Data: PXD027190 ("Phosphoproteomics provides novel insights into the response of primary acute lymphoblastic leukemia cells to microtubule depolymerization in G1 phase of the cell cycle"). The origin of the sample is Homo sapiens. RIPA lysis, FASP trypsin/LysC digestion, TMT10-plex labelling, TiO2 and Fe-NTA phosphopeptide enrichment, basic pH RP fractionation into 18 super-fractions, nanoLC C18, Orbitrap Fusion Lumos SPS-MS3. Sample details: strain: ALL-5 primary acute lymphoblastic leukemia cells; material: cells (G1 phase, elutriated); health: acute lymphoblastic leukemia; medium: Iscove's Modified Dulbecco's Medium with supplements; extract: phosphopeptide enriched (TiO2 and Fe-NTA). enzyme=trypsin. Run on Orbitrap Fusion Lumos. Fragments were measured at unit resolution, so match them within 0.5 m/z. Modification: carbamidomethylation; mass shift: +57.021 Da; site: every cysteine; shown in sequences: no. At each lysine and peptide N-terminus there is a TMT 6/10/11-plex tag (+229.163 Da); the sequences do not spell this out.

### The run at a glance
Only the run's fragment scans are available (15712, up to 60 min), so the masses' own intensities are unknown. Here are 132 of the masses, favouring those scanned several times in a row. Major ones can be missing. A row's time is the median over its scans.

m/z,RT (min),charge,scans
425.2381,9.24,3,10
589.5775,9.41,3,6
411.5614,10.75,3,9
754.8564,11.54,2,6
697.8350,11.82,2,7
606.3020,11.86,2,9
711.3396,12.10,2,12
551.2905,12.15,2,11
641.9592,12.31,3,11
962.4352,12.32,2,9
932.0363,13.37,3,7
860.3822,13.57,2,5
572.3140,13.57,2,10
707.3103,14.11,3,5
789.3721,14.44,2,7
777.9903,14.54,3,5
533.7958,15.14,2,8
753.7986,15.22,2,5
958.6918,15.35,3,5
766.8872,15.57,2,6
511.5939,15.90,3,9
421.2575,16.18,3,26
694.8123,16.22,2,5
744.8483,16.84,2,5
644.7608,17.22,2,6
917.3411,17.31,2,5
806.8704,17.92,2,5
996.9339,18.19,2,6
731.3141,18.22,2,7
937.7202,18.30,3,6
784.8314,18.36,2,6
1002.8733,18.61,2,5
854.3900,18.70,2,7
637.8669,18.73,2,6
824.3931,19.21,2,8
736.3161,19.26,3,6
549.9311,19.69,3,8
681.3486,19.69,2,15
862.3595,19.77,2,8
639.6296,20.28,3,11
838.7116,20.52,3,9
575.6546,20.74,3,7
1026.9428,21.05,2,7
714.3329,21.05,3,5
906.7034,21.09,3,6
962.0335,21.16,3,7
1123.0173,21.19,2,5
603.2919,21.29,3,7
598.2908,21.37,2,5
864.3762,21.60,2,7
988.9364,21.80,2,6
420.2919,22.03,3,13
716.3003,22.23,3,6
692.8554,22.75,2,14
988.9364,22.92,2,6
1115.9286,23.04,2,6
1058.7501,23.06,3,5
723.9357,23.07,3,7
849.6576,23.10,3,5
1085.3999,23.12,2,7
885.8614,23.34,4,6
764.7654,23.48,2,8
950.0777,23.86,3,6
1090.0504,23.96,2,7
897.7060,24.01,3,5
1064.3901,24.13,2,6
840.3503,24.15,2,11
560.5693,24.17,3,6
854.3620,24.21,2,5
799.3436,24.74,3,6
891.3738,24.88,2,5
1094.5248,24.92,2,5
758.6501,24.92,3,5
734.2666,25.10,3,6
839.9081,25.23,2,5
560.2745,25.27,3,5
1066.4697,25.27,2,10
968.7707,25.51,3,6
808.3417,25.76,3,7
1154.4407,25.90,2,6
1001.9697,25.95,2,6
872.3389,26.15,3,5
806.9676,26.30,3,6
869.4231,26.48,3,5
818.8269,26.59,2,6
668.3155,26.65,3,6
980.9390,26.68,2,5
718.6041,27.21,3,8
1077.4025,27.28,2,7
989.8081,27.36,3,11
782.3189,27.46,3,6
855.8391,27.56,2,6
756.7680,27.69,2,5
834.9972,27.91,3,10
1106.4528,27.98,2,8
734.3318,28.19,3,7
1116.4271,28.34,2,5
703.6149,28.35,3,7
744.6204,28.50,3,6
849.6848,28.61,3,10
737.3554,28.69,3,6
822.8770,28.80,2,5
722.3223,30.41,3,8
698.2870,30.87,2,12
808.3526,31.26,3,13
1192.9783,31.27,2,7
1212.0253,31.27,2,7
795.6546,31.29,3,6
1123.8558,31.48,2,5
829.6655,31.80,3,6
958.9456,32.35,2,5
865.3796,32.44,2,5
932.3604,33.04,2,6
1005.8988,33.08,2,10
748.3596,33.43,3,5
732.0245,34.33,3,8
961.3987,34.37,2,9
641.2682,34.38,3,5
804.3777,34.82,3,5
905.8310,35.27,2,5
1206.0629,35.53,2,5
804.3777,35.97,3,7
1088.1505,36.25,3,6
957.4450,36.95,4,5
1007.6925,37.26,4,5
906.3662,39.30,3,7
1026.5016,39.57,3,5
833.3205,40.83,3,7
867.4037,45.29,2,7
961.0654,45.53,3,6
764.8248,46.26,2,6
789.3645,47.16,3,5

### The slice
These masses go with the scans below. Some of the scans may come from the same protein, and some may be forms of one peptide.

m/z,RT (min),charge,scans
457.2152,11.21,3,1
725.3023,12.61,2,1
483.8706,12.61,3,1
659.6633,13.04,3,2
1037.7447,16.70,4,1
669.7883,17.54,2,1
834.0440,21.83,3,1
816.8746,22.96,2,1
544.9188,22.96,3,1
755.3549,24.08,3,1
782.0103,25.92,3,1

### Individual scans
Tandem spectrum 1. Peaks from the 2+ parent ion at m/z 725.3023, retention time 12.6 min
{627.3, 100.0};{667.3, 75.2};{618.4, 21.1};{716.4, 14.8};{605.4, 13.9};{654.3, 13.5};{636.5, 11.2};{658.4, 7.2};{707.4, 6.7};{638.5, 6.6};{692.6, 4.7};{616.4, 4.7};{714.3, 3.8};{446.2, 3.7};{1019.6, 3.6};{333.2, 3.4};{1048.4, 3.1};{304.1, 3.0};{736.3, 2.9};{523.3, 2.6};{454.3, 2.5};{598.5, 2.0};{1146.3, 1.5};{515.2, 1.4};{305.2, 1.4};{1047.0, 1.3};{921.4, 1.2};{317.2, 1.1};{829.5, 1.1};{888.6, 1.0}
Shortlist:
- SHS[Phospho]DTS[Phospho]IASR (confidence 75%)
- SHS[Phospho]DT[Phospho]SIASR (confidence 10%)
Protein: Run domain Beclin-1-interacting and cysteine-rich domain-containing protein (RUBCN, Q92622)
Fragment assignments, assuming the first: 317.2 [b1], 333.2 [y3], 446.2 [y4], 454.3 [b2], 515.2 [y5-H3PO4], 523.3 [b3-H3PO4], 616.4 [y6-H3PO4], 714.3 [y6], 716.4 [p-H2O^2+], 736.3 [b4], 1019.6 [b7-H3PO4]

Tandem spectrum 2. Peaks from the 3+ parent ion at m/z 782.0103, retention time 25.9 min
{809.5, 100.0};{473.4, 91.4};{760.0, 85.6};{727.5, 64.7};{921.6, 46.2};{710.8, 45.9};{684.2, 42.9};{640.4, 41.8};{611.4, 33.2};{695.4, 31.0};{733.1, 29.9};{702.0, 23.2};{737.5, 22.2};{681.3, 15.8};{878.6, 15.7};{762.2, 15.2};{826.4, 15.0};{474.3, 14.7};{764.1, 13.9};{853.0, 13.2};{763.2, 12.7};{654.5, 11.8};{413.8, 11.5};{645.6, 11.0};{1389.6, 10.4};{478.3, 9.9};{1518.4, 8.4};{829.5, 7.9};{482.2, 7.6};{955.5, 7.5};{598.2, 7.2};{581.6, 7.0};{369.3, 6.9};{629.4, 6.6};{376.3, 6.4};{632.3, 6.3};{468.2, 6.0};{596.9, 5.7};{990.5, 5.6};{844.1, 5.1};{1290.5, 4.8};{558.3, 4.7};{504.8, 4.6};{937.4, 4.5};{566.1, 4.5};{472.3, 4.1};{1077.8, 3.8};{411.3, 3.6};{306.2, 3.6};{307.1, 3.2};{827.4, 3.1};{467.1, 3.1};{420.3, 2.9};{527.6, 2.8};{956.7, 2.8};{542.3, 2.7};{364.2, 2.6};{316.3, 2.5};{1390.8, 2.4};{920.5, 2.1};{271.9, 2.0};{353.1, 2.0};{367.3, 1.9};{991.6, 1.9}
Shortlist:
- AEQS[Phospho]PVSS[Phospho]DVEVSS[Phospho]PK (confidence 60%)
- AEQS[Phospho]PVS[Phospho]SDVEVSS[Phospho]PK (confidence 35%)
Protein: Zinc finger protein 423 (ZNF423, Q2M1K9)
Fragment assignments, assuming the first: 271.9 [y3-H3PO4^2+], 364.2 [y4^2+], 376.3 [y1], 413.8 [y5^2+], 473.4 [y2], 474.3 [y2 13C], 478.3 [y6^2+], 542.3 [y3-H3PO4], 558.3 [b3], 596.9 [b9-H3PO4^2+], 629.4 [y4-H3PO4], 640.4 [y3], 645.6 [b9^2+], 695.4 [b10^2+], 710.8 [b11-H3PO4^2+], 727.5 [y4], 760.0 [b11^2+], 762.2 [y11^2+], 809.5 [b12^2+], 826.4 [y5], 827.4 [y5 13C], 844.1 [b13-H2O^2+], 853.0 [b13^2+], 921.6 [b6], 937.4 [y6-H2O], 955.5 [y6], 990.5 [b7-H2O], 991.6 [b7-H2O 13C], 1290.5 [b9], 1389.6 [b10], 1390.8 [b10 13C], 1518.4 [b11]

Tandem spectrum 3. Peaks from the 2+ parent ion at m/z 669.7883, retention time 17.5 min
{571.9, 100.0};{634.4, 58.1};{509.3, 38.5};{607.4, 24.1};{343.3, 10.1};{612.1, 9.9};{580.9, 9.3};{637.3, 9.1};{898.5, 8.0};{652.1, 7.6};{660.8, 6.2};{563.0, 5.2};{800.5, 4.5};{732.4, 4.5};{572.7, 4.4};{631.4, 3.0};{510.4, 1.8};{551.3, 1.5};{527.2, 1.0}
Shortlist:
- ASYT[Phospho]PS[Phospho]PAR (confidence 80%)
- AS[Phospho]YTPS[Phospho]PAR (confidence 15%)
Protein: Splicing factor ESS-2 homolog (ESS2, Q96DF8)
Fragment assignments, assuming the first: 343.3 [y3], 509.3 [y5-H3PO4], 510.4 [y5-H3PO4 13C], 551.3 [b3], 607.4 [y5], 634.4 [b4-H3PO4], 660.8 [p-H2O^2+], 732.4 [b4], 898.5 [b6-H3PO4]

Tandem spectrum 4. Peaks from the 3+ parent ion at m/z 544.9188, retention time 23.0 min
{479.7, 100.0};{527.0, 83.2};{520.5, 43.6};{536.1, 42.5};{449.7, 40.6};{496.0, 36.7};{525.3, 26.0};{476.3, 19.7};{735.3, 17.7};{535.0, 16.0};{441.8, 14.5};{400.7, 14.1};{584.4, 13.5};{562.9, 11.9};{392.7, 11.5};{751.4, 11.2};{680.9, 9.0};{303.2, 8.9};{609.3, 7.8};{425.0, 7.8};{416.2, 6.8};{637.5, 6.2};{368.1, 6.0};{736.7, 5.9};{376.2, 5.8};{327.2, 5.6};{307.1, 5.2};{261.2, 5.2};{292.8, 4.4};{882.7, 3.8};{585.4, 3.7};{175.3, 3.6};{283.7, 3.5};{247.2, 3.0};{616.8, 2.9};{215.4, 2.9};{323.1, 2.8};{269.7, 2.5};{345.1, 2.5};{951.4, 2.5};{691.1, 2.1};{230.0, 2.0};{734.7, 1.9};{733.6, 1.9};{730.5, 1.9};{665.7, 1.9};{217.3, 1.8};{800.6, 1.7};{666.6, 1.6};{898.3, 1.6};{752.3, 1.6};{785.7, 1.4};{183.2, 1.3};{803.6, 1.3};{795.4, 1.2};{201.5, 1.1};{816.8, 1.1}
Shortlist:
- GLS[Phospho]PAM[Oxidation]S[Phospho]PALQR (confidence 99%)
Protein: Splicing factor ESS-2 homolog (ESS2, Q96DF8)
Fragment assignments: 292.8 [y5^2+], 303.2 [y2], 327.2 [y6-H3PO4^2+], 376.2 [y6^2+], 392.7 [b6-H3PO4^2+], 400.7 [y7-H3PO4^2+], 416.2 [y3], 441.8 [b6^2+], 449.7 [y7^2+], 476.3 [b7-H3PO4^2+ or y8-H2O^2+], 584.4 [y5], 585.4 [y5 13C], 609.3 [b9^2+], 616.8 [b10-H3PO4^2+], 637.5 [b5-H3PO4], 680.9 [b11-H3PO4^2+], 735.3 [b5], 751.4 [y6], 752.3 [y6 13C]

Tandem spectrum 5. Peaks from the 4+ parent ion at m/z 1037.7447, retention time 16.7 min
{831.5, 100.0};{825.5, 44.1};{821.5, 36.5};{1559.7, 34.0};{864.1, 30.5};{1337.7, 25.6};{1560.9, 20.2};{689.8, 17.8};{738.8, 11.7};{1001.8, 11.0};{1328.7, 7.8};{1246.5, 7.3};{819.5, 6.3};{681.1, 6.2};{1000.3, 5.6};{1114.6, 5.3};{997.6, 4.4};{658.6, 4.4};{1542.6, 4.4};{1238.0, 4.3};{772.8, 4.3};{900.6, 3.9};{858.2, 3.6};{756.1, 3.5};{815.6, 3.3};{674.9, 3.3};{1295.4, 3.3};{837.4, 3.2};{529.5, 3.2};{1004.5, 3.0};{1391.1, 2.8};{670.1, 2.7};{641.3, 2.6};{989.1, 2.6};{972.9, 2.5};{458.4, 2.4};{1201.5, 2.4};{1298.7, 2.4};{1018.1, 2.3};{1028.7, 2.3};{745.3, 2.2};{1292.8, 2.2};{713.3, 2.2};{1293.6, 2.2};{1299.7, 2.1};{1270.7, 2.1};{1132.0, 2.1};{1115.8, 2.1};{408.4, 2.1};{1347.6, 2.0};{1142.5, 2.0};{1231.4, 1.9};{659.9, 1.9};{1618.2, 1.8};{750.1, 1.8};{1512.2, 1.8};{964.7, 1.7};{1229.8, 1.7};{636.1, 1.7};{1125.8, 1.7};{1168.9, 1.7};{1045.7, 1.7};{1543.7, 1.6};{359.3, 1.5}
Shortlist:
- EVAENQQNQSSDPEEEKGSQPPPAAES[Phospho]QSSLRR (confidence 35%)
- EVAENQQNQSSDPEEEKGSQPPPAAESQSS[Phospho]LRR (confidence 35%)
- EVAENQQNQSSDPEEEKGSQPPPAAESQS[Phospho]SLRR (confidence 30%)
Protein: Band 4.1-like protein 2 (EPB41L2, O43491)
Fragment assignments, assuming the first: 359.3 [b1], 408.4 [y7-H3PO4^2+], 458.4 [b2], 529.5 [b3], 658.6 [b4], 689.8 [y13-H3PO4^2+ or y12^2+], 738.8 [y13^2+], 815.6 [y7-H3PO4], 825.5 [y16-H3PO4^2+], 831.5 [y21-H3PO4^3+ or y20^3+], 864.1 [y21^3+], 900.6 [b6], 1028.7 [b7], 1270.7 [b9], 1295.4 [y21^2+], 1391.1 [y24-H3PO4^2+], 1559.7 [b12]

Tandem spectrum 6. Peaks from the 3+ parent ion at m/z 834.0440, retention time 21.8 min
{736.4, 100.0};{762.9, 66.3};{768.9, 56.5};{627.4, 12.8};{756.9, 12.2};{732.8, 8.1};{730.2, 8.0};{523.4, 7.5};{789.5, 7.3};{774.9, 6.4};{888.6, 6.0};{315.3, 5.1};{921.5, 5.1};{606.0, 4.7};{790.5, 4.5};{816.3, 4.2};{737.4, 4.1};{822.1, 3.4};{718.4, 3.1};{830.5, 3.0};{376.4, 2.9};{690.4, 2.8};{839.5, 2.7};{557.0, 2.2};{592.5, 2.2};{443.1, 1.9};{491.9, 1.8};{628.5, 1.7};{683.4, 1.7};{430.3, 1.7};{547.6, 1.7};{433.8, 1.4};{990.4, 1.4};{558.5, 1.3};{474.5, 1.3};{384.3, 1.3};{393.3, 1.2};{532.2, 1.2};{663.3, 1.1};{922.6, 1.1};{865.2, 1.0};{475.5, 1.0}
Shortlist:
- AEQS[Phospho]PVS[Phospho]SDVEVSS[Phospho]PKR (confidence 40%)
- AEQS[Phospho]PVSS[Phospho]DVEVSS[Phospho]PKR (confidence 30%)
- AEQS[Phospho]PVS[Phospho]SDVEVS[Phospho]SPKR (confidence 10%)
- AEQS[Phospho]PVSS[Phospho]DVEVS[Phospho]SPKR (confidence 5%)
Protein: Zinc finger protein 423 (ZNF423, Q2M1K9)
Fragment assignments, assuming the first: 315.3 [y3^2+], 606.0 [y8^2+], 627.4 [b4-H3PO4], 628.5 [b4-H3PO4 13C], 839.5 [y13-H3PO4^2+], 888.6 [y13^2+], 921.5 [b6], 922.6 [b6 13C]

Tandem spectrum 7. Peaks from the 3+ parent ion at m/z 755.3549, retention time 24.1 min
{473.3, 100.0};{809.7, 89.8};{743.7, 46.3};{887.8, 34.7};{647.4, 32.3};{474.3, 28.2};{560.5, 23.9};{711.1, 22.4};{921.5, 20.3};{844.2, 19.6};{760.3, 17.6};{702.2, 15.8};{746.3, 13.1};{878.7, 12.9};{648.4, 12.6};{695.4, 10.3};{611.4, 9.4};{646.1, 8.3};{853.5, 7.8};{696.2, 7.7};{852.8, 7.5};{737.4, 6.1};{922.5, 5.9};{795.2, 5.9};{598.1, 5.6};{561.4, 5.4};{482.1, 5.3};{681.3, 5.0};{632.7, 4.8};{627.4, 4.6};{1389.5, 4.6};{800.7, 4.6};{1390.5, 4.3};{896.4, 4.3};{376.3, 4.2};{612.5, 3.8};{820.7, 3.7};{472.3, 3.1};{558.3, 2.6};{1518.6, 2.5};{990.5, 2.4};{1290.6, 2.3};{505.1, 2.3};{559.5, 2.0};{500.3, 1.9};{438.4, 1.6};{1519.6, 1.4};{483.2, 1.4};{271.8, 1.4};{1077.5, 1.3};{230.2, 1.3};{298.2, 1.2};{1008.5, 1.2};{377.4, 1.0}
Shortlist:
- AEQS[Phospho]PVSS[Phospho]DVEVSSPK (confidence 75%)
- AEQS[Phospho]PVS[Phospho]SDVEVSSPK (confidence 25%)
Protein: Zinc finger protein 423 (ZNF423, Q2M1K9)
Fragment assignments, assuming the first: 376.3 [y1], 377.4 [y1 13C], 473.3 [y2], 474.3 [y2 13C], 558.3 [b3], 560.5 [y3], 561.4 [y3 13C], 627.4 [b4-H3PO4], 646.1 [b9^2+ or b10-H3PO4^2+], 647.4 [y4], 648.4 [y4 13C], 695.4 [b10^2+], 711.1 [b11-H3PO4^2+], 746.3 [y5], 809.7 [b12^2+], 852.8 [b13^2+], 887.8 [b14-H2O^2+], 921.5 [b6], 922.5 [b6 13C], 990.5 [b7-H2O], 1008.5 [b7], 1077.5 [b8-H3PO4], 1290.6 [b9], 1389.5 [b10], 1390.5 [b10 13C], 1518.6 [b11]

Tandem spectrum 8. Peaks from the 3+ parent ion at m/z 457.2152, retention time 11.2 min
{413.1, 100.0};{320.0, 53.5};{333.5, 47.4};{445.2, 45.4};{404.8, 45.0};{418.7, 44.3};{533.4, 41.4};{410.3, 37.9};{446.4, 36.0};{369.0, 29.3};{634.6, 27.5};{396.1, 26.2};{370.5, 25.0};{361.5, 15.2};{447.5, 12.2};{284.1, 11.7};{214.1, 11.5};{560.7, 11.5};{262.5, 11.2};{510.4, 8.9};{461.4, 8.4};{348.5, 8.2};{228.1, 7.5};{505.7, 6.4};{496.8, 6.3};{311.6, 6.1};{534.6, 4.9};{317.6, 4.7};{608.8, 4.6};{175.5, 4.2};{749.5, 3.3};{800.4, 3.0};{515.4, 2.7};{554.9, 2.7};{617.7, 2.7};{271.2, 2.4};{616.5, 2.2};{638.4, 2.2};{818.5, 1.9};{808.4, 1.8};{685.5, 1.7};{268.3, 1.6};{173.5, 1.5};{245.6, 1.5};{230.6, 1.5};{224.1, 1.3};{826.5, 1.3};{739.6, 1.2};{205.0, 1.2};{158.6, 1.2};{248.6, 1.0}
Shortlist:
- SHS[Phospho]DTSIASR (confidence 50%)
- S[Phospho]HSDTSIASR (confidence 45%)
Protein: Run domain Beclin-1-interacting and cysteine-rich domain-containing protein (RUBCN, Q92622)
Fragment assignments, assuming the first: 228.1 [b2^2+], 262.5 [y2 or b3-H3PO4^2+], 311.6 [b3^2+], 320.0 [b4-H3PO4^2+], 333.5 [y3], 369.0 [b4^2+], 370.5 [b5-H3PO4^2+], 510.4 [b7-H2O^2+], 533.4 [y5], 534.6 [y5 13C], 554.9 [b8^2+], 616.5 [y6-H2O], 634.6 [y6], 638.4 [b4-H3PO4], 739.6 [b5-H3PO4], 749.5 [y7]

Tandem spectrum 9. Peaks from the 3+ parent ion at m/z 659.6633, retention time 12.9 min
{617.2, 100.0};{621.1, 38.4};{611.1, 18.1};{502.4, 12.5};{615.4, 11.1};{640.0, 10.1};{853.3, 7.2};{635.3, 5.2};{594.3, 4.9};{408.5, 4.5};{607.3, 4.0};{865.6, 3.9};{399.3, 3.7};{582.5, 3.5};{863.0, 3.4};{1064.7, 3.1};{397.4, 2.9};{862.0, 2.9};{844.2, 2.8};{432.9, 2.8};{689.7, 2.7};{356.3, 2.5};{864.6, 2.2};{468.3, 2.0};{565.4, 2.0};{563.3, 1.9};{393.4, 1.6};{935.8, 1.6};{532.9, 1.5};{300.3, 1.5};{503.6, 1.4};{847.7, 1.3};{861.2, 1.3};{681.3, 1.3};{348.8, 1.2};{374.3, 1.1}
Shortlist:
- GSQPPPAAESQSS[Phospho]LRR (confidence 45%)
- GSQPPPAAESQS[Phospho]SLRR (confidence 30%)
- GSQPPPAAES[Phospho]QSSLRR (confidence 20%)
Protein: Band 4.1-like protein 2 (EPB41L2, O43491)
Fragment assignments, assuming the first: 356.3 [b2-H2O], 408.5 [y7-H3PO4^2+], 502.4 [b3], 503.6 [b3 13C], 582.5 [b4-NH3], 594.3 [y4-NH3], 611.1 [y4], 640.0 [b11^2+], 853.3 [b15-H3PO4^2+], 864.6 [b7], 1064.7 [b9]

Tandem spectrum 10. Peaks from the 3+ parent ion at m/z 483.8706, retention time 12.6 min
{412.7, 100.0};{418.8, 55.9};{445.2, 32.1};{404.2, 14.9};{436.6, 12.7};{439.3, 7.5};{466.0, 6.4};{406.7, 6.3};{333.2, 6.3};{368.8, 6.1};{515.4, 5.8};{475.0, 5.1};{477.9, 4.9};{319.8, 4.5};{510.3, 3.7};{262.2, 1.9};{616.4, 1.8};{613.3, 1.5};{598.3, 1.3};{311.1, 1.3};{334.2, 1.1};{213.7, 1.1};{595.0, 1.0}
Shortlist:
- S[Phospho]HSDTS[Phospho]IASR (confidence 65%)
- SHS[Phospho]DTS[Phospho]IASR (confidence 20%)
- S[Phospho]HSDTSIAS[Phospho]R (confidence 5%)
Protein: Run domain Beclin-1-interacting and cysteine-rich domain-containing protein (RUBCN, Q92622)
Fragment assignments, assuming the first: 319.8 [b4-H3PO4^2+], 333.2 [y3], 368.8 [b4^2+], 510.3 [b7-H3PO4^2+], 515.4 [y5-H3PO4], 613.3 [y5], 616.4 [y6-H3PO4]

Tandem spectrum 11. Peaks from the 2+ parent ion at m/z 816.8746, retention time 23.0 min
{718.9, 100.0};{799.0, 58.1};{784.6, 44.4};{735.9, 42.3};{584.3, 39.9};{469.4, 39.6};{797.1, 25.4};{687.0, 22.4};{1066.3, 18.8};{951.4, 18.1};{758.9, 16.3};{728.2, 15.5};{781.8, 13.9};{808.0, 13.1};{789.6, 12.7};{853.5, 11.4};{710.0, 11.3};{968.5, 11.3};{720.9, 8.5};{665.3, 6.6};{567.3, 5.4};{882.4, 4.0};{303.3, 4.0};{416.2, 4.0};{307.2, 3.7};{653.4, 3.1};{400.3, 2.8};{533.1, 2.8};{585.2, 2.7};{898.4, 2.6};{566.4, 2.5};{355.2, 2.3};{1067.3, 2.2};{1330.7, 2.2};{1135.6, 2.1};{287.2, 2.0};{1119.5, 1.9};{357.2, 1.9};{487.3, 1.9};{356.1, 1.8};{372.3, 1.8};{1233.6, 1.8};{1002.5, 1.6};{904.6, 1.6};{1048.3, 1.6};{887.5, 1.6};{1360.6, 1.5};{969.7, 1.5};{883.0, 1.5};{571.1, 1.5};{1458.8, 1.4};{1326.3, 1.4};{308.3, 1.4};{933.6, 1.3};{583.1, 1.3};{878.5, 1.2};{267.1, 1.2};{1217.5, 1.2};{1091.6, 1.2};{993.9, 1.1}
Same neutral mass as scan 4, in a different charge state and at about the same time. Shared peaks include that scan's y2, y3 and y5.
Shortlist:
- GLS[Phospho]PAM[Oxidation]S[Phospho]PALQR (confidence 99%)
Protein: Splicing factor ESS-2 homolog (ESS2, Q96DF8)
Fragment assignments: 287.2 [b1], 303.3 [y2], 400.3 [b2], 416.2 [y3], 469.4 [b3-H3PO4 or y4-H2O], 487.3 [y4], 566.4 [b4-H3PO4], 584.3 [y5], 585.2 [y5 13C], 653.4 [y6-H3PO4], 784.6 [b6-H3PO4], 808.0 [p-H2O^2+], 882.4 [b6], 898.4 [y7], 951.4 [b7-H3PO4 or y8-H2O], 968.5 [y9-H3PO4], 969.7 [y9-H3PO4 13C], 1066.3 [y9], 1067.3 [y9 13C], 1119.5 [b9-H3PO4], 1135.6 [y10-H3PO4], 1217.5 [b9], 1330.7 [b10], 1360.6 [b11-H3PO4]

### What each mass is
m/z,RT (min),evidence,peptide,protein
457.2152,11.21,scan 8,SHS[Phospho]DTSIASR (site uncertain),RUBCN
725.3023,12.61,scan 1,SHS[Phospho]DTS[Phospho]IASR (site uncertain),RUBCN
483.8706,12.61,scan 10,S[Phospho]HSDTS[Phospho]IASR (site uncertain),RUBCN
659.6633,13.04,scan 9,GSQPPPAAESQSS[Phospho]LRR (site uncertain),EPB41L2
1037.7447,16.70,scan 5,EVAENQQNQSSDPEEEKGSQPPPAAES[Phospho]QSSLRR (site uncertain),EPB41L2
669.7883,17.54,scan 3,ASYT[Phospho]PS[Phospho]PAR (site uncertain),ESS2
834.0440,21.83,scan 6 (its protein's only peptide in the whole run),AEQS[Phospho]PVS[Phospho]SDVEVSS[Phospho]PKR (site uncertain),ZNF423 (rests on one peptide)
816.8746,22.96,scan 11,GLS[Phospho]PAM[Oxidation]S[Phospho]PALQR,ESS2
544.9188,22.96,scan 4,GLS[Phospho]PAM[Oxidation]S[Phospho]PALQR,ESS2
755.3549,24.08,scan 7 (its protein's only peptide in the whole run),AEQS[Phospho]PVSS[Phospho]DVEVSSPK (site uncertain),ZNF423 (rests on one peptide)
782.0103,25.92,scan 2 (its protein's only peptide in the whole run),AEQS[Phospho]PVSS[Phospho]DVEVSS[Phospho]PK (site uncertain),ZNF423 (rests on one peptide)

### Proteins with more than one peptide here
- Scans 2, 6 and 7: 2 peptides of Zinc finger protein 423 (ZNF423, Q2M1K9). These scans cover residues 601-617 of its 1284 residues.
- Scans 3, 4 and 11: 2 peptides of Splicing factor ESS-2 homolog (ESS2, Q96DF8). These scans cover residues 389-400 and 416-424 of its 476 residues.
- Scans 5 and 9: 2 peptides of Band 4.1-like protein 2 (EPB41L2, O43491). These scans cover residues 29-61 of its 1005 residues.